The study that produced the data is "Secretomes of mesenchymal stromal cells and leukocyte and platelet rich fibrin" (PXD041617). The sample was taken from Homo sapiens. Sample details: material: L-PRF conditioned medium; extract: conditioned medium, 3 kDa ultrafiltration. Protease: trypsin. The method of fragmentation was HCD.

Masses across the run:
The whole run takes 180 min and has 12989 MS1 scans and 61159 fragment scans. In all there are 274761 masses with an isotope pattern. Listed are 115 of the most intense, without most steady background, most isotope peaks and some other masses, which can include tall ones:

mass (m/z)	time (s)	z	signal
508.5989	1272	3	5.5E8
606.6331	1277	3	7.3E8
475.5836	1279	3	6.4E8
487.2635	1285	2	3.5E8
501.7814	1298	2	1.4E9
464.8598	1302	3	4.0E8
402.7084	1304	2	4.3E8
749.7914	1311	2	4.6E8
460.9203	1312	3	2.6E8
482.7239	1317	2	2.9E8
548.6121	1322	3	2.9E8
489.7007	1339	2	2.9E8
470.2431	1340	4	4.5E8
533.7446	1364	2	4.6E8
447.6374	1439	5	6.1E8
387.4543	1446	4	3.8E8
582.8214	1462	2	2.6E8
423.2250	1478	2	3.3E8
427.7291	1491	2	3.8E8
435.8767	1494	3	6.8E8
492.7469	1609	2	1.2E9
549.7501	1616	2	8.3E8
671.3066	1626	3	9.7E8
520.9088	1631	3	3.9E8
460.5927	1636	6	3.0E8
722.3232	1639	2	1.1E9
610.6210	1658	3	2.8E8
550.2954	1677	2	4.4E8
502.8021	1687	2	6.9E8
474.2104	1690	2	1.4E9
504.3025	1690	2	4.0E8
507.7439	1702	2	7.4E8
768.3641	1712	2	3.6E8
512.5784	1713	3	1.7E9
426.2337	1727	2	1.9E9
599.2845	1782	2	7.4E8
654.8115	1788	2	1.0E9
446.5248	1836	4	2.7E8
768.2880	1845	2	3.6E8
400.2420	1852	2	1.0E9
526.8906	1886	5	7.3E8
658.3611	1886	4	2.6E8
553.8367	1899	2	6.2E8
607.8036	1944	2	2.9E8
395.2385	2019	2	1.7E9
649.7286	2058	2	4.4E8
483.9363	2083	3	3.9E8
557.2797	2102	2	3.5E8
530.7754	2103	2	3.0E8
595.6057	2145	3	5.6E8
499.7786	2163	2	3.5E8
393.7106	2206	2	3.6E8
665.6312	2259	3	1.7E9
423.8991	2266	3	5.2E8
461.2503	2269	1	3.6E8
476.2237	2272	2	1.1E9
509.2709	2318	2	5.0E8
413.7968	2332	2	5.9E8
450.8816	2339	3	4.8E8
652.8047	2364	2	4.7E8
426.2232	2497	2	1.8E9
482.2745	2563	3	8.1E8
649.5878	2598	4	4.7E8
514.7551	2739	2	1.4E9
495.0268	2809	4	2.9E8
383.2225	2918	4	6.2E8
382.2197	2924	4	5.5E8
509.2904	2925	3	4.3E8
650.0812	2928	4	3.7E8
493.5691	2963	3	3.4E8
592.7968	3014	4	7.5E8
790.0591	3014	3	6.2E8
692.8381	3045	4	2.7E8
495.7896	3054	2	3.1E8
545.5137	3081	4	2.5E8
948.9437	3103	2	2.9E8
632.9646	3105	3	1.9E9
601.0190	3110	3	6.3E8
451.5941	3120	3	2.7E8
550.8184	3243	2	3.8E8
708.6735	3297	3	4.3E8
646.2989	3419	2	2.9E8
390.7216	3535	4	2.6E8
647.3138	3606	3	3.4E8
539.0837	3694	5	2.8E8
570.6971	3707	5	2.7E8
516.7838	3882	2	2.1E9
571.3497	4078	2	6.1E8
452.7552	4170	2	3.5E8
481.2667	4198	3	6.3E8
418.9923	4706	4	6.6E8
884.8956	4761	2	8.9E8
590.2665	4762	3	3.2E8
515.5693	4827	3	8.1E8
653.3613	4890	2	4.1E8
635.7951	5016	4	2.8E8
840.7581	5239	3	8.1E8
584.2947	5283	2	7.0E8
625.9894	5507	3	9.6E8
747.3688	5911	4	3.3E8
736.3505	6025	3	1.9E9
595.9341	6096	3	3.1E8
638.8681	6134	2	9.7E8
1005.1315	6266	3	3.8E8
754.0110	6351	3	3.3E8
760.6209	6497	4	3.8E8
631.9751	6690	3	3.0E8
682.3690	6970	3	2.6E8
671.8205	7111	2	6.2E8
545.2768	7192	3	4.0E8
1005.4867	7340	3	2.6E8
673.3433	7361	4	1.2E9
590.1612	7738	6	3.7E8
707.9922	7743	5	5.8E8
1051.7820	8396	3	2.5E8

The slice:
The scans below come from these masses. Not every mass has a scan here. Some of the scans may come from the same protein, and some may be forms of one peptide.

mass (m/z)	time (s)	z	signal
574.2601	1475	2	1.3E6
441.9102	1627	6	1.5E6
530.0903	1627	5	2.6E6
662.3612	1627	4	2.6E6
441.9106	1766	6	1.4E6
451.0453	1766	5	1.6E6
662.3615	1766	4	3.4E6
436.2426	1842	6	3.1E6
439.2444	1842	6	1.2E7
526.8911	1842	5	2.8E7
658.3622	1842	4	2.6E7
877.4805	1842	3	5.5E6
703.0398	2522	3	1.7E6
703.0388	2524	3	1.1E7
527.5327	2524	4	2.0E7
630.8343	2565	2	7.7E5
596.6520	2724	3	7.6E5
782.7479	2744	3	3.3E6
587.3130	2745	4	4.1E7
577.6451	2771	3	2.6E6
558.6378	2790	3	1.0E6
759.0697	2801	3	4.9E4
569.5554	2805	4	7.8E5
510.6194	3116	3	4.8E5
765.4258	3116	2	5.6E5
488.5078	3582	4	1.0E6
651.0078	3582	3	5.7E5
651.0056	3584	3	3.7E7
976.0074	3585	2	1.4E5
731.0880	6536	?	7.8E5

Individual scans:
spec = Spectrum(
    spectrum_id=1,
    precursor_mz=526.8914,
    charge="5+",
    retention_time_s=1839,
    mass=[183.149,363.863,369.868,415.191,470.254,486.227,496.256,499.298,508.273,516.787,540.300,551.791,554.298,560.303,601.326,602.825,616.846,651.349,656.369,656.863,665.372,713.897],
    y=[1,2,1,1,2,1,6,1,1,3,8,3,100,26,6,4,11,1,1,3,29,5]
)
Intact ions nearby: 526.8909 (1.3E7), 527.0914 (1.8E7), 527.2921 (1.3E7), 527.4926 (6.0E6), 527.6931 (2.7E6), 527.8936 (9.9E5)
Peak assignments:
m/z 554.298: b10²⁺
m/z 665.372: y13²⁺
m/z 560.303: y11²⁺
m/z 616.846: y12²⁺
m/z 713.897: y14²⁺
m/z 602.825: b11²⁺
m/z 516.787: y10²⁺
m/z 551.791: y11-NH3²⁺
m/z 656.863: y13-NH3²⁺
m/z 470.254: b8²⁺
m/z 486.227: b4
m/z 369.868: b10³⁺
m/z 508.273: y10-NH3²⁺
m/z 656.369: y13-H2O²⁺
m/z 415.191: b3
m/z 651.349: b12²⁺
Candidate: REEAPSLRPAPPPISGGGYRARPAK
Assignment confidence: very likely, 90%
Other contenders: none
Source protein: Fibrinogen beta chain (FGB, P02675)

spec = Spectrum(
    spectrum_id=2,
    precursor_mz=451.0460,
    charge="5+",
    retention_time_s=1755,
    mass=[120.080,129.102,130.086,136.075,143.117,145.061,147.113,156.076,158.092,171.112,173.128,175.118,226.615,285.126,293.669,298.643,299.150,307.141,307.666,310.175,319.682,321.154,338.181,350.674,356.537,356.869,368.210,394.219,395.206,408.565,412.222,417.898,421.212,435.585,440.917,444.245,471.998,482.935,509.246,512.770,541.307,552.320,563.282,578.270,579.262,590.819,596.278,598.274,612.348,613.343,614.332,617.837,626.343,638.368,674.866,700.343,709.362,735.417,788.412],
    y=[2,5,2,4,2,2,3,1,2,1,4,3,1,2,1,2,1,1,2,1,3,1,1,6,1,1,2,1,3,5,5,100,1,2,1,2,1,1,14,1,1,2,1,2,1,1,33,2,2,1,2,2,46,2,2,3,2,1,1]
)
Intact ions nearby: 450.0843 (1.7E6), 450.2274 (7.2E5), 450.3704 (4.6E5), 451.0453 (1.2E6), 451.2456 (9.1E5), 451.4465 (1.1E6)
Peak assignments:
m/z 417.898: b11³⁺
m/z 626.343: b11²⁺
m/z 596.278: y6
m/z 509.246: y5
m/z 136.075: imm. Y
m/z 175.118: y1
m/z 395.206: y3
m/z 709.362: y7
m/z 674.866: b12²⁺
m/z 145.061: int. SG
m/z 307.666: b5²⁺
m/z 578.270: y6-H2O
m/z 298.643: y6²⁺
m/z 158.092: y1-NH3
m/z 321.154: y2-NH3
m/z 788.412: y8-H2O
m/z 338.181: y2
m/z 394.219: b10³⁺
m/z 226.615: y4²⁺
m/z 590.819: b10²⁺
m/z 299.150: b5-NH3²⁺
Candidate: KREEAP(ox)SLRPAPPPISGGGYR
Assignment confidence: long shot, 35%
Other contenders: KREEAPSLRP(ox)APPPISGGGYR [long shot, 35%]; something unlisted [long shot, 30%]
Localization is not certain.
Source protein: Fibrinogen beta chain (FGB, P02675), if the peptide is right

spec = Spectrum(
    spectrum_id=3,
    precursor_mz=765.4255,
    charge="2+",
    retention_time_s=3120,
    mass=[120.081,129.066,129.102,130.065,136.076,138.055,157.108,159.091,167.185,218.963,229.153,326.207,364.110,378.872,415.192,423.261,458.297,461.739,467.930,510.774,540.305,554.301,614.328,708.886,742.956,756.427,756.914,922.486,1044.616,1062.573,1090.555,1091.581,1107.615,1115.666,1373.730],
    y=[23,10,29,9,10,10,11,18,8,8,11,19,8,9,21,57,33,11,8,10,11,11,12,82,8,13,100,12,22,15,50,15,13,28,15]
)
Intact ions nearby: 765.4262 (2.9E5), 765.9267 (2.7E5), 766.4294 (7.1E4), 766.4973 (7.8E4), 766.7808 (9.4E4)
Peak assignments:
m/z 756.914: prec-NH3²⁺
m/z 423.261: y4
m/z 1090.555: b10-NH3
m/z 1115.666: y11
m/z 1044.616: y10
m/z 415.192: b3
m/z 326.207: y3
m/z 1373.730: y13
m/z 756.427: prec-H2O²⁺
m/z 614.328: y12-NH3²⁺
m/z 922.486: b8-NH3
m/z 229.153: y2
m/z 554.301: b10²⁺
m/z 461.739: b8-NH3²⁺
Candidate: REEAPSLRPAPPPI
Assignment confidence: very likely, 90%
Other contenders: none
Source protein: Fibrinogen beta chain (FGB, P02675)

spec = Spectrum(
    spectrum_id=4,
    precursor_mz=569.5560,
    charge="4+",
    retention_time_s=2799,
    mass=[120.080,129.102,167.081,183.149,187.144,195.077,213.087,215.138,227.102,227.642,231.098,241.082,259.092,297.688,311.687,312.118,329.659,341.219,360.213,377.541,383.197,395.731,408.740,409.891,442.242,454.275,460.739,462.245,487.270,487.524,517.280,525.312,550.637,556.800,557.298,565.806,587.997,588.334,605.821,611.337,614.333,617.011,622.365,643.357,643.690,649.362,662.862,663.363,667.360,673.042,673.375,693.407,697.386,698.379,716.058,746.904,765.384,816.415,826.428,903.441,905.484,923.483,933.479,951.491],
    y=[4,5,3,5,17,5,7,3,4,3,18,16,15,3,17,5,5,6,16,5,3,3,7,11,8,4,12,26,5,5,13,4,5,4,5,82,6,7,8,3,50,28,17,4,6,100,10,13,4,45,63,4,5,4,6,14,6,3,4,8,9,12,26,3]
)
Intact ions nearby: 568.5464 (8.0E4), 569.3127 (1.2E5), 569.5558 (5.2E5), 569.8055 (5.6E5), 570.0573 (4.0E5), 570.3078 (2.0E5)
Peak assignments:
m/z 649.362: y19³⁺
m/z 565.806: y11²⁺
m/z 673.375: y20³⁺+i
m/z 614.333: y12²⁺
m/z 673.042: y20³⁺
m/z 617.011: y18³⁺
m/z 933.479: b9-H2O
m/z 231.098: a2
m/z 622.365: int. PSLRPA
m/z 241.082: b2-H2O
m/z 259.092: b2
m/z 746.904: y15²⁺
m/z 663.363: y13²⁺+i
m/z 517.280: y10²⁺
m/z 460.739: y9²⁺
m/z 409.891: y12³⁺
m/z 662.862: y13²⁺
m/z 442.242: y13³⁺
m/z 903.441: y9-NH3
m/z 605.821: y12-NH3²⁺
m/z 588.334: y17³⁺+i
m/z 716.058: y21³⁺
m/z 765.384: b7-H2O
m/z 587.997: y17³⁺
m/z 557.298: y11-NH3²⁺
m/z 377.541: y11³⁺
m/z 312.118: b3-H2O
m/z 698.379: y14²⁺
m/z 454.275: int. PSLR
m/z 556.800: y11-H2O²⁺
m/z 816.415: y8-NH3
m/z 383.197: b7-H2O²⁺
m/z 951.491: b9
Candidate: EEAPSLRPAPPPISGGGYRARP
Assignment confidence: near certain, 99%
Other contenders: none
Source protein: Fibrinogen beta chain (FGB, P02675)

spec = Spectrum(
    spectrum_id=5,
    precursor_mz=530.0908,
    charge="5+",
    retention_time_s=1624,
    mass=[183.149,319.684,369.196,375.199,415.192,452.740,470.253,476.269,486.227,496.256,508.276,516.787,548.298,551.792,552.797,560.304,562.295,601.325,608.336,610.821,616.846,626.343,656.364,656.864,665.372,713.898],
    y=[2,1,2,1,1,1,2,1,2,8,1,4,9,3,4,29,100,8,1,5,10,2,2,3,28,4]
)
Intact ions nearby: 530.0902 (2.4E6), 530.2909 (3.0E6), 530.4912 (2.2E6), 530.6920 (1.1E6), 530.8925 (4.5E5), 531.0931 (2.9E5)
Peak assignments:
m/z 562.295: b10²⁺
m/z 560.304: y11²⁺
m/z 665.372: y13²⁺
m/z 616.846: y12²⁺
m/z 610.821: b11²⁺
m/z 713.898: y14²⁺
m/z 516.787: y10²⁺
m/z 551.792: y11-NH3²⁺
m/z 656.864: y13-NH3²⁺
m/z 486.227: b4
m/z 656.364: y13-H2O²⁺
m/z 470.253: b8²⁺
m/z 375.199: b10³⁺
m/z 508.276: y10-NH3²⁺
m/z 415.192: b3
m/z 608.336: y12-NH3²⁺
m/z 476.269: y14³⁺
Candidate: REEAPSLRP(ox)APPPISGGGYRARPAK
Assignment confidence: long shot, 30%
Other contenders: something unlisted [likely, 70%]
Source protein: Fibrinogen beta chain (FGB, P02675), if the peptide is right

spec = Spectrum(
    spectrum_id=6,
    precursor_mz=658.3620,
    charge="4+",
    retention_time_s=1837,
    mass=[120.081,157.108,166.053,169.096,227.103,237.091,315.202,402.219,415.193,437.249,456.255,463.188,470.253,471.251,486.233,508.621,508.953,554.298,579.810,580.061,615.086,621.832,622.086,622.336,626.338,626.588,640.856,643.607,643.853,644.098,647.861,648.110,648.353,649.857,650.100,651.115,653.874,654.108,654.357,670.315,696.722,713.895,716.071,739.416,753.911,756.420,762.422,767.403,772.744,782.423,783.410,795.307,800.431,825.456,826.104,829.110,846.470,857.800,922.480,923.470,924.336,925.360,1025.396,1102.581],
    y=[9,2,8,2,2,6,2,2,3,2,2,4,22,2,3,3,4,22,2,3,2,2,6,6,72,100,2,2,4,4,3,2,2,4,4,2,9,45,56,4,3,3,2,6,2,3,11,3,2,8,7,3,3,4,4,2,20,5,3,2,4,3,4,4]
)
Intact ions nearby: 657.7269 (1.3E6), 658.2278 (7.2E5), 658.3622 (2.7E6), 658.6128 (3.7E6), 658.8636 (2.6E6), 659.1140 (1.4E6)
The same neutral mass as scan 1, at another charge and at about the same time. The peaks in common include that scan's b3, b4, b8²⁺, b10²⁺ and y14²⁺.
Peak assignments:
m/z 654.357: prec-NH3⁴⁺+i
m/z 654.108: prec-NH3⁴⁺
m/z 554.298: b10²⁺
m/z 470.253: b8²⁺
m/z 846.470: y17²⁺
m/z 762.422: y15²⁺
m/z 782.423: y23³⁺
m/z 739.416: y22³⁺
m/z 508.953: y15³⁺+i
m/z 1102.581: y11-NH3
m/z 825.456: y24³⁺
m/z 670.315: b6
m/z 922.480: b8-NH3
m/z 713.895: y14²⁺
m/z 756.420: b14²⁺
m/z 486.233: b4
m/z 415.193: b3
m/z 508.621: y15³⁺
m/z 753.911: y15-NH3²⁺
m/z 315.202: y3
m/z 402.219: b11³⁺
m/z 772.744: b22³⁺
Candidate: REEAPSLRPAPPPISGGGYRARPAK
Assignment confidence: very likely, 90%
Other contenders: none
Source protein: Fibrinogen beta chain (FGB, P02675)

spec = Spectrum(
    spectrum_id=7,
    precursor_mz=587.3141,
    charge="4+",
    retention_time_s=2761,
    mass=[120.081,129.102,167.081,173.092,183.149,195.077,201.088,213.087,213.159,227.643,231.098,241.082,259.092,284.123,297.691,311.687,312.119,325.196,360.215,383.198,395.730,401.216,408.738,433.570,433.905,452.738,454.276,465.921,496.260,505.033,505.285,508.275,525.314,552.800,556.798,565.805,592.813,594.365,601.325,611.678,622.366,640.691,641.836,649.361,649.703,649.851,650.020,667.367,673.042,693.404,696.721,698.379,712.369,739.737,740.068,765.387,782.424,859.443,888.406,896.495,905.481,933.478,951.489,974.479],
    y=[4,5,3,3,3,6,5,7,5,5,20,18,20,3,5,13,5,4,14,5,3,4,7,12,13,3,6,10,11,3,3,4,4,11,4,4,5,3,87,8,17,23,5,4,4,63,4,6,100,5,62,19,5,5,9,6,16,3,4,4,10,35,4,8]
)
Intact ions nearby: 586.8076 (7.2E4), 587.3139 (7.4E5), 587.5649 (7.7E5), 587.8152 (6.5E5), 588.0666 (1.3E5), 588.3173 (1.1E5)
Compared with scan 4, the neutral mass is about 71.03 Da heavier. The peaks in common include scan 4's b2 and b9. Shifted by that mass, divided by the ion's charge: scan 4's y9²⁺ to 496.260 (y10²⁺ here), y10²⁺ to 552.800 (y11²⁺ here), y11²⁺ to 601.325 (y12²⁺ here), y11³⁺ to 401.216 (y12³⁺ here), y12²⁺ to 649.851 (y13²⁺ here).
Peak assignments:
m/z 673.042: y20³⁺
m/z 601.325: y12²⁺
m/z 649.851: y13²⁺
m/z 696.721: y21³⁺
m/z 933.478: b9-H2O
m/z 640.691: y19³⁺
m/z 231.098: a2
m/z 259.092: b2
m/z 698.379: y14²⁺
m/z 241.082: b2-H2O
m/z 622.366: int. PSLRPA
m/z 782.424: y16²⁺
m/z 433.905: y13³⁺+i
m/z 433.570: y13³⁺
m/z 496.260: y10²⁺
m/z 552.800: y11²⁺
m/z 465.921: y14³⁺
m/z 740.068: y22³⁺+i
m/z 974.479: y10-NH3
m/z 611.678: y18³⁺
m/z 765.387: b7-H2O
m/z 454.276: int. PSLR
m/z 312.119: b3-H2O
m/z 739.737: y22³⁺
m/z 592.813: y12-NH3²⁺
m/z 383.198: b7-H2O²⁺
m/z 201.088: int. EA
m/z 951.489: b9
m/z 401.216: y12³⁺
m/z 325.196: y3-H2O
m/z 505.285: y20⁴⁺+i
m/z 505.033: y20⁴⁺
m/z 452.738: y9²⁺
m/z 173.092: int. EA-CO
Candidate: EEAPSLRPAPPPISGGGYRARPA
Assignment confidence: near certain, 99%
Other contenders: none
Source protein: Fibrinogen beta chain (FGB, P02675)

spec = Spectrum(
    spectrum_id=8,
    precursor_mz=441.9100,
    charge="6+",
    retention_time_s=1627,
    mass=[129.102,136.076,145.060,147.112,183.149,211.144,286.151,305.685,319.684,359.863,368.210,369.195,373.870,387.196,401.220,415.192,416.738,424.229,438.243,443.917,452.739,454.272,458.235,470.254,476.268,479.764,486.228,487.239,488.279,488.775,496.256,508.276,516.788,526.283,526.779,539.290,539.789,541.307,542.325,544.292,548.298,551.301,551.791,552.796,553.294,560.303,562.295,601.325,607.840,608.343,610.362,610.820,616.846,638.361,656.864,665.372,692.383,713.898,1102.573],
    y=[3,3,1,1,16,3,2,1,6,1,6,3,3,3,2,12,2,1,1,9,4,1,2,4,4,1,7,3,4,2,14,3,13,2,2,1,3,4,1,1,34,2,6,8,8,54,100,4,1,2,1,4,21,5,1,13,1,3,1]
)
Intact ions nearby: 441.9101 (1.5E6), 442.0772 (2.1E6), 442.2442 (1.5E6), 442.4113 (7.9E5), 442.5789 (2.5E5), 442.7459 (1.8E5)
Against scan 1, the neutral mass is about 16.00 Da heavier. The peaks in common include that scan's b3, b4, b8²⁺, y10²⁺, y11²⁺, y12²⁺, y13²⁺ and y14²⁺. Moved by the same mass, divided by the ion's charge: that scan's b10²⁺ to 562.295, b11²⁺ to 610.820.
Peak assignments:
m/z 562.295: b10²⁺
m/z 560.303: y11²⁺
m/z 616.846: y12²⁺
m/z 183.149: int. PI-CO
m/z 516.788: y10²⁺
m/z 665.372: y13²⁺
m/z 415.192: b3
m/z 443.917: y13³⁺
m/z 553.294: b10-H2O²⁺
m/z 486.228: b4
m/z 551.791: y11-NH3²⁺
m/z 638.361: int. PSLRP(ox)A
m/z 488.279: y9²⁺
m/z 476.268: y14³⁺
m/z 470.254: b8²⁺
m/z 610.820: b11²⁺
m/z 129.102: y1-H2O
m/z 211.144: int. PI
m/z 373.870: y11³⁺
m/z 387.196: a3
m/z 136.076: imm. Y
m/z 713.898: y14²⁺
m/z 508.276: y10-NH3²⁺
m/z 286.151: b2
m/z 526.779: b9²⁺
m/z 551.301: y11-H2O²⁺
m/z 458.235: a4
m/z 608.343: y12-H2O²⁺+i
m/z 1102.573: y11-NH3
m/z 147.112: y1
m/z 145.060: int. SG
m/z 607.840: y12-H2O²⁺
m/z 454.272: y4-NH3
m/z 479.764: y9-NH3²⁺
m/z 656.864: y13-NH3²⁺
m/z 438.243: int. RP(ox)AP
Candidate: REEAPSLRP(ox)APPPISGGGYRARPAK
Assignment confidence: likely, 75%
Other contenders: REEAP(ox)SLRPAPPPISGGGYRARPAK [long shot, 10%]
Localization is not certain.
Source protein: Fibrinogen beta chain (FGB, P02675)

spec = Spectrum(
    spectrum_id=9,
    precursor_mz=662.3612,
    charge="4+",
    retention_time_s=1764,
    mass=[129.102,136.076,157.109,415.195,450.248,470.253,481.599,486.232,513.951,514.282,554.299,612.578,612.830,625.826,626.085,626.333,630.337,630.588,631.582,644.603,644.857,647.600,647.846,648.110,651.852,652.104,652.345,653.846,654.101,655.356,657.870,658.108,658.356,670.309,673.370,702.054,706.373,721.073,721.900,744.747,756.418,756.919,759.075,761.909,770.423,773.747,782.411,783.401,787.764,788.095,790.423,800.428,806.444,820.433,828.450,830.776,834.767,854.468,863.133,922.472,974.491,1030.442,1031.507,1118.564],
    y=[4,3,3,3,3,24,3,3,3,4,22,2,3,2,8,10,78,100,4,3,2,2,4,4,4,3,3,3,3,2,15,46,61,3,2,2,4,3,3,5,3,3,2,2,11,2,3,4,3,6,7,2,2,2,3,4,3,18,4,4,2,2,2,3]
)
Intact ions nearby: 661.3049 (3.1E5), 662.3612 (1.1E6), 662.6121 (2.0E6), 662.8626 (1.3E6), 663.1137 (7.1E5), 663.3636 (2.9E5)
Against scan 1, this peptide measures about 16.00 Da heavier. Shared peaks include scan 1's b3, b4, b8²⁺ and b10²⁺. Shifted by that mass, divided by the ion's charge: that scan's y13²⁺ to 673.370, y14²⁺ to 721.900.
Peak assignments:
m/z 658.356: prec-NH3⁴⁺+i
m/z 658.108: prec-NH3⁴⁺
m/z 470.253: b8²⁺
m/z 554.299: b10²⁺
m/z 854.468: y17²⁺
m/z 770.423: y15²⁺
m/z 788.095: y23³⁺+i
m/z 744.747: y22³⁺
m/z 129.102: y1-H2O
m/z 830.776: y24³⁺
m/z 922.472: b8-NH3
m/z 514.282: y15³⁺+i
m/z 783.401: b7
m/z 670.309: b6
m/z 721.900: y14²⁺
m/z 1118.564: y11-NH3
m/z 415.195: b3
m/z 513.951: y15³⁺
m/z 486.232: b4
m/z 756.919: b14²⁺+i
m/z 828.450: b16²⁺
m/z 136.076: imm. Y
m/z 756.418: b14²⁺
m/z 787.764: y23³⁺
m/z 481.599: y14³⁺
m/z 721.073: y21³⁺
m/z 673.370: y13²⁺
m/z 761.909: y15-NH3²⁺
Candidate: REEAPSLRPAPPPISGGGYRARP(ox)AK
Assignment confidence: likely, 65%
Other contenders: something unlisted [long shot, 35%]
Source protein: Fibrinogen beta chain (FGB, P02675), if the peptide is right

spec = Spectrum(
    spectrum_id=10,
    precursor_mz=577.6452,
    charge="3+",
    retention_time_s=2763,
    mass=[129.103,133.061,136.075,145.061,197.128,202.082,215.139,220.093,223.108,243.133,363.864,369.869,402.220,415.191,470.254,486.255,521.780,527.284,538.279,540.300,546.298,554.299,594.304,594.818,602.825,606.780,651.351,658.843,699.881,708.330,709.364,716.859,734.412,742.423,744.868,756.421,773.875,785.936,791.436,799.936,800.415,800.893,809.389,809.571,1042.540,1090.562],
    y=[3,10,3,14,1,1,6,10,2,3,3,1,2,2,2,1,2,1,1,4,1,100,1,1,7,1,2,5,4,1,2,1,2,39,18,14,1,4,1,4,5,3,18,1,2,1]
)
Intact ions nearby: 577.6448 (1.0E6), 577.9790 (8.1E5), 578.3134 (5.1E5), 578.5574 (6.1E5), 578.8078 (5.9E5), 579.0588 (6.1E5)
Relative to scan 3, the neutral mass is about 201.08 Da heavier. Recurring here: scan 3's b3 and b10²⁺. Moved by the same mass: scan 3's y3 to 527.284 (y6 here).
Peak assignments:
m/z 554.299: b10²⁺
m/z 145.061: int. SG
m/z 756.421: b14²⁺
m/z 220.093: y3
m/z 133.061: y2
m/z 602.825: b11²⁺
m/z 699.881: b13²⁺
m/z 799.936: b15²⁺
m/z 470.254: b8²⁺
m/z 651.351: b12²⁺
m/z 415.191: b3
m/z 527.284: y6
m/z 1090.562: b10-NH3
m/z 202.082: y3-H2O
Candidate: REEAPSLRPAPPPISGG
Assignment confidence: near certain, 99%
Other contenders: none
Source protein: Fibrinogen beta chain (FGB, P02675)

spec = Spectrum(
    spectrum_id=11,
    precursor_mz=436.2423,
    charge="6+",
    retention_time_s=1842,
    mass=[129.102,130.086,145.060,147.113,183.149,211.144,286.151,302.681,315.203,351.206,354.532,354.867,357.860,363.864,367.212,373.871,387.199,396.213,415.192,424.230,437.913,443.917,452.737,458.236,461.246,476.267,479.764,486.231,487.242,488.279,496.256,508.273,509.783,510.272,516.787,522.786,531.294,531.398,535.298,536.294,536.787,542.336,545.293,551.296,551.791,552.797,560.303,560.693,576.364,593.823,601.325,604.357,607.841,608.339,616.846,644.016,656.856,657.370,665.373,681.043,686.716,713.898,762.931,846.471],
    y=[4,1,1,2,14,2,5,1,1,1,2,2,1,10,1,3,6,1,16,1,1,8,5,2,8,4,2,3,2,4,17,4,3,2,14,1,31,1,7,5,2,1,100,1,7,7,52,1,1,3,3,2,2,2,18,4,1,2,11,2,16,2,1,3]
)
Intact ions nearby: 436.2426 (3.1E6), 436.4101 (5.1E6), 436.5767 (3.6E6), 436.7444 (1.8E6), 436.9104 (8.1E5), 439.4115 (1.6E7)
Compared with scan 6, the neutral mass is about 18.01 Da lighter. Recurring here: scan 6's b3, b4, y3, y14²⁺ and y17²⁺. Shifted by that mass, divided by the ion's charge: that scan's b8²⁺ to 461.246, b10²⁺ to 545.293, b11³⁺ to 396.213.
Peak assignments:
m/z 545.293: b10²⁺
m/z 560.303: y11²⁺
m/z 616.846: y12²⁺
m/z 415.192: b3
m/z 183.149: int. PI-CO
m/z 516.787: y10²⁺
m/z 665.373: y13²⁺
m/z 363.864: b10³⁺
m/z 443.917: y13³⁺
m/z 461.246: b8²⁺
m/z 551.791: y11-NH3²⁺
m/z 387.199: a3
m/z 286.151: b2
m/z 452.737: b8-NH3²⁺
m/z 488.279: y9²⁺
m/z 508.273: y10-NH3²⁺
m/z 129.102: y1-H2O
m/z 476.267: y14³⁺
m/z 486.231: b4
m/z 373.871: y11³⁺
m/z 593.823: b11²⁺
m/z 846.471: y17²⁺
m/z 147.113: y1
m/z 458.236: a4
m/z 211.144: int. PI
m/z 608.339: y12-NH3²⁺
m/z 604.357: int. PS(-h2o)LRPA
m/z 607.841: y12-H2O²⁺
m/z 713.898: y14²⁺
m/z 479.764: y9-NH3²⁺
m/z 396.213: b11³⁺
m/z 145.060: int. SG
m/z 367.212: y22⁶⁺
m/z 656.856: y13-NH3²⁺
m/z 315.203: y3
m/z 542.336: y5
m/z 551.296: y11-H2O²⁺
m/z 130.086: y1-NH3
Candidate: REEAPS(-h2o)LRPAPPPISGGGYRARPAK
Assignment confidence: very likely, 85%
Other contenders: something unlisted [long shot, 15%]
Source protein: Fibrinogen beta chain (FGB, P02675)

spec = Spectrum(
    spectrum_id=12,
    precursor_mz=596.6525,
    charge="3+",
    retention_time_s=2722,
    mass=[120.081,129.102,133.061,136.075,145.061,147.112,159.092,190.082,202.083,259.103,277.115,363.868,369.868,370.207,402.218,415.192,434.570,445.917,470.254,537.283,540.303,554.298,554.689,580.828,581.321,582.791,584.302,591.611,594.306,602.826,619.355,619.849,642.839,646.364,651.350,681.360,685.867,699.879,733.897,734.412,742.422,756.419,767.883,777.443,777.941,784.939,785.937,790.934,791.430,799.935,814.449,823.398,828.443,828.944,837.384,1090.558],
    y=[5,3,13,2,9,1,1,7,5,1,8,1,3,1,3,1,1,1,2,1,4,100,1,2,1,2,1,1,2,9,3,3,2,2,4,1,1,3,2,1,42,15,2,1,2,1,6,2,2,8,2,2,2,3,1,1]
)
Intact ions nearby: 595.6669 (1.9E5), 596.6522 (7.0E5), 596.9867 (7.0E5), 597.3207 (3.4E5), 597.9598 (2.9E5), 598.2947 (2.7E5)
Relative to scan 10, this peptide measures about 57.02 Da heavier. Recurring here: scan 10's b8²⁺, b10²⁺, b11²⁺, b12²⁺, b13²⁺, b14²⁺, b15²⁺ and y2. Shifted by that mass: that scan's y3 to 277.115 (y4 here), y6 to 584.302 (y7 here).
Peak assignments:
m/z 554.298: b10²⁺
m/z 756.419: b14²⁺
m/z 133.061: y2
m/z 602.826: b11²⁺
m/z 145.061: int. SG
m/z 277.115: y4
m/z 799.935: b15²⁺
m/z 190.082: y3
m/z 202.083: int. SGG
m/z 651.350: b12²⁺
m/z 828.944: b16²⁺+i
m/z 699.879: b13²⁺
m/z 791.430: b15-NH3²⁺
m/z 790.934: b15-H2O²⁺
m/z 594.306: b11-NH3²⁺
m/z 642.839: b12-NH3²⁺
m/z 828.443: b16²⁺
m/z 470.254: b8²⁺
m/z 1090.558: b10-NH3
m/z 584.302: y7
m/z 259.103: y4-H2O
m/z 415.192: b3
m/z 681.360: y8
Candidate: REEAPSLRPAPPPISGGG
Assignment confidence: near certain, 99%
Other contenders: none
Source protein: Fibrinogen beta chain (FGB, P02675)

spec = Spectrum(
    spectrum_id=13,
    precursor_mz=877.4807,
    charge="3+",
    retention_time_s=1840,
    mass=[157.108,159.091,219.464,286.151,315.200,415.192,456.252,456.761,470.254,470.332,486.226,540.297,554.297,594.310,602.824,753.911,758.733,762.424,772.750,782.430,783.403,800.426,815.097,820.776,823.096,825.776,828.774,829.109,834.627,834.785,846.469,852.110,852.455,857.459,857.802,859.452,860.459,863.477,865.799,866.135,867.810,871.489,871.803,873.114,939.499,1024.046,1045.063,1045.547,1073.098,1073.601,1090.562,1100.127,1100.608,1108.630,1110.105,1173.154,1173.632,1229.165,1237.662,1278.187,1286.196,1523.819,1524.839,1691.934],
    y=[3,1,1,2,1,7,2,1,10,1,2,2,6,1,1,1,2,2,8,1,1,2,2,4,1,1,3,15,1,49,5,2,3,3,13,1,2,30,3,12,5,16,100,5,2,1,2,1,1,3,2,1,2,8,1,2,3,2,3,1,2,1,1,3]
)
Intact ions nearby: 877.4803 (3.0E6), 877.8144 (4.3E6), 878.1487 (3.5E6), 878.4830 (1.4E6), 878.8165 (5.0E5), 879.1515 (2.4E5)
Same neutral mass as scan 1, in a different charge state and at about the same time. The peaks in common include scan 1's b3, b4, b8²⁺, b10²⁺ and b11²⁺.
Peak assignments:
m/z 871.803: prec-NH3³⁺
m/z 871.489: prec-H2O³⁺
m/z 470.254: b8²⁺
m/z 1108.630: y22²⁺
m/z 415.192: b3
m/z 554.297: b10²⁺
m/z 846.469: y17²⁺
m/z 1073.601: y21²⁺+i
m/z 1691.934: y17
m/z 1237.662: y24²⁺
m/z 939.499: b8
m/z 1090.562: b10-NH3
m/z 286.151: b2
m/z 762.424: y15²⁺
m/z 1045.063: b20²⁺
m/z 1173.154: y23²⁺
m/z 1229.165: y24-NH3²⁺
m/z 486.226: b4
m/z 315.200: y3
m/z 783.403: b7
m/z 602.824: b11²⁺
m/z 594.310: b11-NH3²⁺
m/z 753.911: y15-NH3²⁺
m/z 1073.098: y21²⁺
m/z 1523.819: y15
m/z 782.430: y23³⁺
Candidate: REEAPSLRPAPPPISGGGYRARPAK
Assignment confidence: very likely, 90%
Other contenders: none
Source protein: Fibrinogen beta chain (FGB, P02675)

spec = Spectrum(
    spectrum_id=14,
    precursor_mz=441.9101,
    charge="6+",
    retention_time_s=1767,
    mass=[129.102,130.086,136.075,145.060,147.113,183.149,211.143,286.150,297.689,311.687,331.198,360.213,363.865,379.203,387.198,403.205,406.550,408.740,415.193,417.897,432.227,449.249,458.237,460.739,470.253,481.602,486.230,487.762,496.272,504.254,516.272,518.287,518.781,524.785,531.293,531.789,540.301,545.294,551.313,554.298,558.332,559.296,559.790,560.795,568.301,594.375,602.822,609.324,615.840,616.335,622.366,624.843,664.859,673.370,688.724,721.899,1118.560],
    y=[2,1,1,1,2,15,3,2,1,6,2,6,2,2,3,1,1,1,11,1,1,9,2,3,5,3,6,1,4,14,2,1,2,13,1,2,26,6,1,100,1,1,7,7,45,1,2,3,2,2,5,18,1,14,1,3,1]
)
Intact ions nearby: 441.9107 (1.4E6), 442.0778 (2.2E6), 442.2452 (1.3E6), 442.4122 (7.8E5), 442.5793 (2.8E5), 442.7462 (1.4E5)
Against scan 1, this peptide measures about 16.00 Da heavier. The peaks in common include that scan's b3, b4, b8²⁺, b10²⁺ and b11²⁺. Moved by the same mass, divided by the ion's charge: scan 1's y10²⁺ to 524.785, y11²⁺ to 568.301, y12²⁺ to 624.843, y13²⁺ to 673.370, y14²⁺ to 721.899.
Peak assignments:
m/z 554.298: b10²⁺
m/z 568.301: y11²⁺
m/z 624.843: y12²⁺
m/z 183.149: int. PI-CO
m/z 673.370: y13²⁺
m/z 524.785: y10²⁺
m/z 415.193: b3
m/z 449.249: y13³⁺
m/z 559.790: y11-NH3²⁺
m/z 545.294: b10-H2O²⁺
m/z 486.230: b4
m/z 622.366: int. PSLRPA
m/z 470.253: b8²⁺
m/z 496.272: y9²⁺
m/z 481.602: y14³⁺
m/z 721.899: y14²⁺
m/z 387.198: a3
m/z 211.143: int. PI
m/z 518.781: b9²⁺
m/z 516.272: y10-NH3²⁺
m/z 602.822: b11²⁺
m/z 286.150: b2
m/z 616.335: y12-NH3²⁺
m/z 379.203: y11³⁺
m/z 458.237: a4
m/z 129.102: y1-H2O
m/z 331.198: y3
m/z 147.113: y1
m/z 615.840: y12-H2O²⁺
m/z 145.060: int. SG
m/z 688.724: y20³⁺
m/z 559.296: y11-H2O²⁺
m/z 136.075: imm. Y
m/z 664.859: y13-NH3²⁺
m/z 487.762: y9-NH3²⁺
m/z 1118.560: y11-NH3
m/z 558.332: y5
m/z 130.086: y1-NH3
Candidate: REEAPSLRPAPPPISGGGYRARP(ox)AK
Assignment confidence: likely, 70%
Other contenders: something unlisted [long shot, 30%]
Source protein: Fibrinogen beta chain (FGB, P02675), if the peptide is right

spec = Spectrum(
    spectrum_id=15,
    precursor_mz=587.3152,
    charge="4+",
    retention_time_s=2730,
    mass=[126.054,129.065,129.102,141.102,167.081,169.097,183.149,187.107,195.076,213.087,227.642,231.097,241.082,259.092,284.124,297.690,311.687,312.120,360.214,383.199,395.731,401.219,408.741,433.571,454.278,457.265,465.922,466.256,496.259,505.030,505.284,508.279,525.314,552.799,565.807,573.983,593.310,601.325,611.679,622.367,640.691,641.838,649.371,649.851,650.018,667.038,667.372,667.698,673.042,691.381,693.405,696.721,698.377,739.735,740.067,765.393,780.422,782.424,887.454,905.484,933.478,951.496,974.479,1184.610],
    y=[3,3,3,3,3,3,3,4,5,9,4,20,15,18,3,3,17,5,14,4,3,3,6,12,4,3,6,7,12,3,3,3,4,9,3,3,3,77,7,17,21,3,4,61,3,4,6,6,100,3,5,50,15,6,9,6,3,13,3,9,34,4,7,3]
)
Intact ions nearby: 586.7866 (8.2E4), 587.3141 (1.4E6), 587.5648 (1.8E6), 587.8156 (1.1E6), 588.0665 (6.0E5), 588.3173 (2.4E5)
Same precursor as scan 7. The peaks in common include that scan's y14³⁺, y16²⁺, y18³⁺, y19³⁺, y20³⁺, y20⁴⁺, y21³⁺ and y22³⁺.
Peak assignments:
m/z 673.042: y20³⁺
m/z 601.325: y12²⁺
m/z 649.851: y13²⁺
m/z 696.721: y21³⁺
m/z 933.478: b9-H2O
m/z 640.691: y19³⁺
m/z 231.097: a2
m/z 259.092: b2
m/z 622.367: int. PSLRPA
m/z 698.377: y14²⁺
m/z 241.082: b2-H2O
m/z 782.424: y16²⁺
m/z 496.259: y10²⁺
m/z 433.571: y13³⁺
m/z 740.067: y22³⁺+i
m/z 552.799: y11²⁺
m/z 974.479: y10-NH3
m/z 466.256: y14³⁺+i
m/z 611.679: y18³⁺
m/z 765.393: b7-H2O
m/z 465.922: y14³⁺
m/z 739.735: y22³⁺
m/z 312.120: b3-H2O
m/z 454.278: int. PSLR
m/z 383.199: b7-H2O²⁺
m/z 951.496: b9
m/z 187.107: y2
m/z 573.983: y17³⁺
m/z 401.219: y12³⁺
m/z 505.030: y20⁴⁺
m/z 505.284: y20⁴⁺+i
m/z 1184.610: y12-NH3
m/z 887.454: y9-NH3
m/z 169.097: y2-H2O
Candidate: EEAPSLRPAPPPISGGGYRARPA
Assignment confidence: near certain, 99%
Other contenders: none
Source protein: Fibrinogen beta chain (FGB, P02675)

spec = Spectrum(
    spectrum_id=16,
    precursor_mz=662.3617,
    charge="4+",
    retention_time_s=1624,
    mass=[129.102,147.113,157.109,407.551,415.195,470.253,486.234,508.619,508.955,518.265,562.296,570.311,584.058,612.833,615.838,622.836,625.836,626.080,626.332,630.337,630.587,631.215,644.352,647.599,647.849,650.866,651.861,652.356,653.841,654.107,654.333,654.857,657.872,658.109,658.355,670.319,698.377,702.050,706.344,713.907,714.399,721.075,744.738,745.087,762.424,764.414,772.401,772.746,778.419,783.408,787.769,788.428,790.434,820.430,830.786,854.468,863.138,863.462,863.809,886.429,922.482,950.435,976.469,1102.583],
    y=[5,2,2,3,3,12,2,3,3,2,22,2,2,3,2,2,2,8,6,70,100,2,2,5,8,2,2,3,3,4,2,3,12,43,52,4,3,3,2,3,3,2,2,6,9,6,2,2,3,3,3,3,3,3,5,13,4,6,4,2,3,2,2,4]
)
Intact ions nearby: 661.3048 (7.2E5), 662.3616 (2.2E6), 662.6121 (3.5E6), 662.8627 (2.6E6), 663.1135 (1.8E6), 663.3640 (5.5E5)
Peak assignments:
m/z 658.355: prec-NH3⁴⁺+i
m/z 658.109: prec-NH3⁴⁺
m/z 562.296: b10²⁺
m/z 854.468: y17²⁺
m/z 470.253: b8²⁺
m/z 762.424: y15²⁺
m/z 764.414: b14²⁺
m/z 129.102: y1-H2O
m/z 830.786: y24³⁺
m/z 1102.583: y11-NH3
m/z 670.319: b6
m/z 508.955: y15³⁺+i
m/z 787.769: y23³⁺
m/z 713.907: y14²⁺
m/z 407.551: b11³⁺
m/z 508.619: y15³⁺
m/z 783.408: b7
m/z 415.195: b3
m/z 922.482: b8-NH3
m/z 744.738: y22³⁺
m/z 518.265: b9-NH3²⁺
m/z 721.075: y21³⁺
m/z 486.234: b4
m/z 147.113: y1
Candidate: REEAPSLRP(ox)APPPISGGGYRARPAK
Assignment confidence: toss-up, 40%
Other contenders: something unlisted [toss-up, 60%]
Source protein: Fibrinogen beta chain (FGB, P02675), if the peptide is right

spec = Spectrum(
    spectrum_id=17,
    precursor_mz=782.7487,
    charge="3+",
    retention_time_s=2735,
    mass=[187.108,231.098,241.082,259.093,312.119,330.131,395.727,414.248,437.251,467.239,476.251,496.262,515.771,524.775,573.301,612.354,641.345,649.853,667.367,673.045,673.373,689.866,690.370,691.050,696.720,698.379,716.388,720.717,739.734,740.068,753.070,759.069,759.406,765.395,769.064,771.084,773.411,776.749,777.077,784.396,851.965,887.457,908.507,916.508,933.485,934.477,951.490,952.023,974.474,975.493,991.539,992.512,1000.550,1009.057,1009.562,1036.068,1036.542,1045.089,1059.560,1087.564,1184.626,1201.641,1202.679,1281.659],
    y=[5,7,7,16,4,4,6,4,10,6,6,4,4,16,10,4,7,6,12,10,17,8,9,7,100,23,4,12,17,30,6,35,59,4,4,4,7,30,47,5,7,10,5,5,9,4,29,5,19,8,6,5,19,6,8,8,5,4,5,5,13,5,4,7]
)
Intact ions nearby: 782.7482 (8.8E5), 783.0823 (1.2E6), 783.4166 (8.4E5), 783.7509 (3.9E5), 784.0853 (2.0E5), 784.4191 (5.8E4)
The same neutral mass as scan 7, at another charge and at about the same time. Shared peaks include scan 7's b2, b9, y10²⁺, y13²⁺, y14²⁺, y20³⁺, y21³⁺ and y22³⁺.
Peak assignments:
m/z 696.720: y21³⁺
m/z 777.077: prec-NH3³⁺
m/z 776.749: prec-H2O³⁺
m/z 740.068: y22³⁺+i
m/z 951.490: b9
m/z 698.379: y14²⁺
m/z 1000.550: y20-NH3²⁺
m/z 974.474: y10-NH3
m/z 673.373: y20³⁺+i
m/z 739.734: y22³⁺
m/z 259.093: b2
m/z 524.775: b10²⁺
m/z 1184.626: y12-NH3
m/z 887.457: y9-NH3
m/z 673.045: y20³⁺
m/z 573.301: b11²⁺
m/z 690.370: y14-NH3²⁺+i
m/z 933.485: b9-H2O
m/z 1036.068: y21-NH3²⁺
m/z 689.866: y14-NH3²⁺
m/z 1009.562: y20²⁺+i
m/z 641.345: y13-NH3²⁺
m/z 851.965: y17-NH3²⁺
m/z 231.098: a2
m/z 1281.659: y13-NH3
m/z 773.411: y7-NH3
m/z 241.082: b2-H2O
m/z 649.853: y13²⁺
m/z 476.251: b9²⁺
m/z 1009.057: y20²⁺
m/z 467.239: b9-H2O²⁺
m/z 187.108: y2
m/z 1087.564: y11-NH3
m/z 908.507: y18-NH3²⁺
m/z 952.023: y19-NH3²⁺
m/z 1201.641: y12
m/z 765.395: b7-H2O
m/z 330.131: b3
m/z 312.119: b3-H2O
m/z 414.248: y4
m/z 716.388: y6-NH3
m/z 515.771: b10-H2O²⁺
m/z 496.262: y10²⁺
Candidate: EEAPSLRPAPPPISGGGYRARPA
Assignment confidence: very likely, 90%
Other contenders: none
Source protein: Fibrinogen beta chain (FGB, P02675)

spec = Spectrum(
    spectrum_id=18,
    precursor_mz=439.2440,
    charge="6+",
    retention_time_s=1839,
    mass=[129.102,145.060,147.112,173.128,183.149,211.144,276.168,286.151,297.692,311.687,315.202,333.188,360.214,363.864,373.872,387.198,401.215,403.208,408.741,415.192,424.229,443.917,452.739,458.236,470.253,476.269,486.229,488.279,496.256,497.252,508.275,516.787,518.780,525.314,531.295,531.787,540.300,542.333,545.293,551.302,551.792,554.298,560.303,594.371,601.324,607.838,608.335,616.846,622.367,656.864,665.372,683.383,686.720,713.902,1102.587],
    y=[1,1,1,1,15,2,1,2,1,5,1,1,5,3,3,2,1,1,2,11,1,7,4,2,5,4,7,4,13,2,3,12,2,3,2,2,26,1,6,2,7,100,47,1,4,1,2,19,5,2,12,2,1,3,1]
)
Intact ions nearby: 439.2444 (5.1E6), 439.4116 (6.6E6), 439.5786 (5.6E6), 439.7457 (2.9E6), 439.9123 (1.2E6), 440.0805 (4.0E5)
Same neutral mass as scan 13, in a different charge state and at about the same time. Recurring here: scan 13's b2, b3, b4, b8²⁺, b10²⁺ and y3.
Peak assignments:
m/z 554.298: b10²⁺
m/z 560.303: y11²⁺
m/z 616.846: y12²⁺
m/z 183.149: int. PI-CO
m/z 665.372: y13²⁺
m/z 516.787: y10²⁺
m/z 415.192: b3
m/z 443.917: y13³⁺
m/z 551.792: y11-NH3²⁺
m/z 486.229: b4
m/z 545.293: b10-H2O²⁺
m/z 622.367: int. PSLRPA
m/z 470.253: b8²⁺
m/z 488.279: y9²⁺
m/z 476.269: y14³⁺
m/z 525.314: y5-NH3
m/z 508.275: y10-NH3²⁺
m/z 713.902: y14²⁺
m/z 373.872: y11³⁺
m/z 387.198: a3
m/z 211.144: int. PI
m/z 608.335: y12-NH3²⁺
m/z 518.780: b9²⁺
m/z 458.236: a4
m/z 286.151: b2
m/z 551.302: y11-H2O²⁺
m/z 656.864: y13-NH3²⁺
m/z 683.383: y20³⁺
m/z 315.202: y3
m/z 607.838: y12-H2O²⁺
m/z 129.102: y1-H2O
m/z 147.112: y1
m/z 145.060: int. SG
Candidate: REEAPSLRPAPPPISGGGYRARPAK
Assignment confidence: near certain, 99%
Other contenders: none
Source protein: Fibrinogen beta chain (FGB, P02675)

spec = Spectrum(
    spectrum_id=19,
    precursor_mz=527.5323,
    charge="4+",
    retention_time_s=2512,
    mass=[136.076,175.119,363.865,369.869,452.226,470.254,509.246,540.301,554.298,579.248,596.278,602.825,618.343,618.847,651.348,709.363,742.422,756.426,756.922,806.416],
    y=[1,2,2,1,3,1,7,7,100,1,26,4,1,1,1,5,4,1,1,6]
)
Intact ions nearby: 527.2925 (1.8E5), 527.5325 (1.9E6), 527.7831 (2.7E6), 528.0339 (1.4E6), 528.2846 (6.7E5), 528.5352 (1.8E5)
Relative to scan 12, this peptide measures about 319.16 Da heavier. Shared peaks include scan 12's b8²⁺, b10²⁺, b11²⁺, b12²⁺ and b14²⁺. Moved by the same mass: that scan's y2 to 452.226 (y4 here), y3 to 509.246 (y5 here), y4 to 596.278 (y6 here).
Peak assignments:
m/z 554.298: b10²⁺
m/z 596.278: y6
m/z 509.246: y5
m/z 806.416: y8
m/z 709.363: y7
m/z 602.825: b11²⁺
m/z 452.226: y4
m/z 175.119: y1
m/z 136.076: imm. Y
m/z 651.348: b12²⁺
m/z 756.922: b14²⁺+i
m/z 470.254: b8²⁺
m/z 756.426: b14²⁺
m/z 369.869: b10³⁺
m/z 579.248: y6-NH3
Candidate: REEAPSLRPAPPPISGGGYR
Assignment confidence: very likely, 90%
Other contenders: none
Source protein: Fibrinogen beta chain (FGB, P02675)

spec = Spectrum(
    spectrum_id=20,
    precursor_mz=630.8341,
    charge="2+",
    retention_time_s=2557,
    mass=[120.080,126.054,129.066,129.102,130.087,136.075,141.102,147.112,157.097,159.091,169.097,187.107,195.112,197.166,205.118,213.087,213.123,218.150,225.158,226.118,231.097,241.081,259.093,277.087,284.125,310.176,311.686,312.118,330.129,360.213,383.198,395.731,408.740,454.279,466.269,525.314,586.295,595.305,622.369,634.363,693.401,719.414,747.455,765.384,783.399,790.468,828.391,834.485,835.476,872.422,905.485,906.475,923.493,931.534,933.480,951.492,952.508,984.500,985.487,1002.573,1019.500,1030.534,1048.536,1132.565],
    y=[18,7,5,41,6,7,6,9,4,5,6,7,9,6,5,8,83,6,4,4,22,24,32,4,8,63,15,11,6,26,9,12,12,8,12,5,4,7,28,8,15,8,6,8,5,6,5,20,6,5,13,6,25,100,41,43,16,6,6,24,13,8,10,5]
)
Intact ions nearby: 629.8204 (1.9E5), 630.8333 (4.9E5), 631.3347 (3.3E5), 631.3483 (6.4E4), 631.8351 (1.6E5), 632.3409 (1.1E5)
Compared with scan 17, this peptide measures about 1085.57 Da lighter. Recurring here: that scan's b2, b3 and b9. Moved by the same mass, divided by the ion's charge: that scan's y20²⁺ to 466.269 (y9²⁺ here).
Peak assignments:
m/z 931.534: y9
m/z 213.123: y2
m/z 310.176: y3
m/z 951.492: b9
m/z 933.480: b9-H2O
m/z 259.093: b2
m/z 622.369: int. PSLRPA
m/z 923.493: a9
m/z 1002.573: y10
m/z 241.081: b2-H2O
m/z 231.097: a2
m/z 834.485: y8
m/z 408.740: y8-H2O²⁺
m/z 466.269: y9²⁺
m/z 312.118: b3-H2O
m/z 1048.536: b10
m/z 383.198: b7-H2O²⁺
m/z 195.112: y2-H2O
m/z 634.363: y6
m/z 454.279: int. PSLR
m/z 1030.534: b10-H2O
m/z 765.384: b7-H2O
m/z 330.129: b3
m/z 169.097: int. AP
m/z 747.455: y7
m/z 141.102: int. AP-CO
m/z 783.399: b7
Candidate: EEAPSLRPAPPP
Assignment confidence: near certain, 99%
Other contenders: none
Source protein: Fibrinogen beta chain (FGB, P02675)

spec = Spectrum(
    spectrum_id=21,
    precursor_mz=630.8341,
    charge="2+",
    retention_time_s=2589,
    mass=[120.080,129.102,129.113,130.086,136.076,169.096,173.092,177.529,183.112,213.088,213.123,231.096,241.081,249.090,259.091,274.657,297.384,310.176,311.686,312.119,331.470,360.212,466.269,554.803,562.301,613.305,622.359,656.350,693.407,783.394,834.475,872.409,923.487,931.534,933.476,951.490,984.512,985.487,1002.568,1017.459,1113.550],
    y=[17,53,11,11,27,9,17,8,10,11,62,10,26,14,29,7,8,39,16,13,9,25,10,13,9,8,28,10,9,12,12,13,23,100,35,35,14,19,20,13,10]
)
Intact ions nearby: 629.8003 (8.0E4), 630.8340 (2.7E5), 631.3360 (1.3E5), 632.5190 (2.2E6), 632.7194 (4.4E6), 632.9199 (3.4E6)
The same precursor as scan 20. Shared peaks include scan 20's b7, b9, y2, y3, y8, y9, y9²⁺ and y10.
Peak assignments:
m/z 931.534: y9
m/z 213.123: y2
m/z 310.176: y3
m/z 933.476: b9-H2O
m/z 951.490: b9
m/z 259.091: b2
m/z 241.081: b2-H2O
m/z 923.487: a9
m/z 1002.568: y10
m/z 312.119: b3-H2O
m/z 783.394: b7
m/z 834.475: y8
m/z 129.113: imm. R
m/z 231.096: a2
m/z 466.269: y9²⁺
m/z 169.096: int. AP
Candidate: EEAPSLRPAPPP
Assignment confidence: near certain, 99%
Other contenders: none
Source protein: Fibrinogen beta chain (FGB, P02675)

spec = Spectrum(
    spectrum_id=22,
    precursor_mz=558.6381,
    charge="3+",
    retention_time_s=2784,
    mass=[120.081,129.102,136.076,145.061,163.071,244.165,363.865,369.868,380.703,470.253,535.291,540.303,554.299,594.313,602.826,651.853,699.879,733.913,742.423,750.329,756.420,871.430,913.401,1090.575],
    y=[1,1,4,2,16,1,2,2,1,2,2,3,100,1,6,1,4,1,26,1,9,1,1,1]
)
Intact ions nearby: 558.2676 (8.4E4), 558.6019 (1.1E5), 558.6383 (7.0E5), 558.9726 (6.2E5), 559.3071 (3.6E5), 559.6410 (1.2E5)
Against scan 10, the neutral mass is about 57.02 Da lighter. Recurring here: that scan's b10²⁺, b11²⁺, b13²⁺ and b14²⁺. Shifted by that mass: scan 10's y3 to 163.071 (y2 here).
Peak assignments:
m/z 554.299: b10²⁺
m/z 163.071: y2
m/z 756.420: b14²⁺
m/z 602.826: b11²⁺
m/z 699.879: b13²⁺
m/z 145.061: y2-H2O
m/z 594.313: b11-NH3²⁺
Candidate: REEAPSLRPAPPPISG
Assignment confidence: very likely, 90%
Other contenders: none
Source protein: Fibrinogen beta chain (FGB, P02675)

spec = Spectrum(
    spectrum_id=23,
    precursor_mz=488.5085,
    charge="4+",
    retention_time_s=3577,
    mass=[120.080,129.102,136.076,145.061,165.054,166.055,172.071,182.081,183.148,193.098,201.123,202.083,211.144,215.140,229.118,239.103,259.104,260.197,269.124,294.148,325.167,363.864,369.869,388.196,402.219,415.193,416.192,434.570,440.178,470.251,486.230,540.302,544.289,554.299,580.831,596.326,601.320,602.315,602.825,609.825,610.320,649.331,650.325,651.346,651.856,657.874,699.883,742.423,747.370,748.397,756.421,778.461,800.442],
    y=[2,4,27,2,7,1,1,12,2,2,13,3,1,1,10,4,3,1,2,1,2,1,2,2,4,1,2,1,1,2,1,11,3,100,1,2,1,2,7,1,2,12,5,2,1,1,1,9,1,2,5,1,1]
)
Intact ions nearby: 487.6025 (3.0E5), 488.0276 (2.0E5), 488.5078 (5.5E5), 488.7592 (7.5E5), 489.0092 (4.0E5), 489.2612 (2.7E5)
Against scan 19, the neutral mass is about 156.10 Da lighter. Shared peaks include scan 19's b8²⁺, b10²⁺, b10³⁺, b11²⁺, b12²⁺ and b14²⁺. Shifted by that mass: that scan's y6 to 440.178 (y5 here).
Peak assignments:
m/z 554.299: b10²⁺
m/z 136.076: imm. Y
m/z 201.123: int. SL
m/z 182.081: y1
m/z 602.825: b11²⁺
m/z 756.421: b14²⁺
m/z 402.219: b11³⁺
m/z 239.103: y2
m/z 202.083: int. SGG
m/z 259.104: int. SGGG
m/z 651.346: b12²⁺
m/z 145.061: int. SG
m/z 183.148: int. PI-CO
m/z 470.251: b8²⁺
m/z 269.124: b2-NH3
m/z 369.869: b10³⁺
m/z 415.193: b3
m/z 486.230: b4
m/z 440.178: y5
m/z 211.144: int. PI
m/z 747.370: y8
m/z 699.883: b13²⁺
m/z 434.570: b12³⁺
m/z 172.071: int. GGG
Candidate: REEAPSLRPAPPPISGGGY
Assignment confidence: near certain, 99%
Other contenders: none
Source protein: Fibrinogen beta chain (FGB, P02675)

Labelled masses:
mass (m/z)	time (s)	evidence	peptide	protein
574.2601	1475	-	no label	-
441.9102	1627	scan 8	REEAPSLRP(ox)APPPISGGGYRARPAK (site uncertain)	FGB
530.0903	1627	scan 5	REEAPSLRP(ox)APPPISGGGYRARPAK (only a guess)	FGB, if the peptide is right
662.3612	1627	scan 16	REEAPSLRP(ox)APPPISGGGYRARPAK (only a guess)	FGB, if the peptide is right
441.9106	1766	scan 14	REEAPSLRPAPPPISGGGYRARP(ox)AK (uncertain)	FGB, if the peptide is right
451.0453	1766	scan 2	KREEAP(ox)SLRPAPPPISGGGYR (only a guess)	FGB, if the peptide is right
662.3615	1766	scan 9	REEAPSLRPAPPPISGGGYRARP(ox)AK (uncertain)	FGB, if the peptide is right
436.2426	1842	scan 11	REEAPS(-h2o)LRPAPPPISGGGYRARPAK	FGB
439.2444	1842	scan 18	REEAPSLRPAPPPISGGGYRARPAK	FGB
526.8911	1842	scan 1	REEAPSLRPAPPPISGGGYRARPAK	FGB
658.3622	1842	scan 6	REEAPSLRPAPPPISGGGYRARPAK	FGB
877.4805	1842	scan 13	REEAPSLRPAPPPISGGGYRARPAK	FGB
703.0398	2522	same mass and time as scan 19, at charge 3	REEAPSLRPAPPPISGGGYR	FGB
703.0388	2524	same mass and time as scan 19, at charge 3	REEAPSLRPAPPPISGGGYR	FGB
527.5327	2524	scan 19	REEAPSLRPAPPPISGGGYR	FGB
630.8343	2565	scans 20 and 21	EEAPSLRPAPPP	FGB
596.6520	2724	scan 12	REEAPSLRPAPPPISGGG	FGB
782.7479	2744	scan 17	EEAPSLRPAPPPISGGGYRARPA	FGB
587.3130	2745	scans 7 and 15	EEAPSLRPAPPPISGGGYRARPA	FGB
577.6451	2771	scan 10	REEAPSLRPAPPPISGG	FGB
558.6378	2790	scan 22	REEAPSLRPAPPPISG	FGB
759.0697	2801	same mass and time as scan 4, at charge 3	EEAPSLRPAPPPISGGGYRARP	FGB
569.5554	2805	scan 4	EEAPSLRPAPPPISGGGYRARP	FGB
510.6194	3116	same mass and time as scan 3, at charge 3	REEAPSLRPAPPPI	FGB
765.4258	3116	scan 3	REEAPSLRPAPPPI	FGB
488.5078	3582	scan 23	REEAPSLRPAPPPISGGGY	FGB
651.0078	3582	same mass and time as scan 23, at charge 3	REEAPSLRPAPPPISGGGY	FGB
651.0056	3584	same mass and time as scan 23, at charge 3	REEAPSLRPAPPPISGGGY	FGB
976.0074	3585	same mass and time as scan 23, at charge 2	REEAPSLRPAPPPISGGGY	FGB
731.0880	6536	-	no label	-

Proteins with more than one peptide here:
- Scans 1, 3, 4, 6, 7, 8, 10, 11, 12, 13, 15, 17, 18, 19, 20, 21, 22 and 23: 10 peptides of Fibrinogen beta chain (FGB, P02675). These scans cover residues 53-77 of its 491 residues. Scans 2, 5, 9, 14 and 16 may belong here too.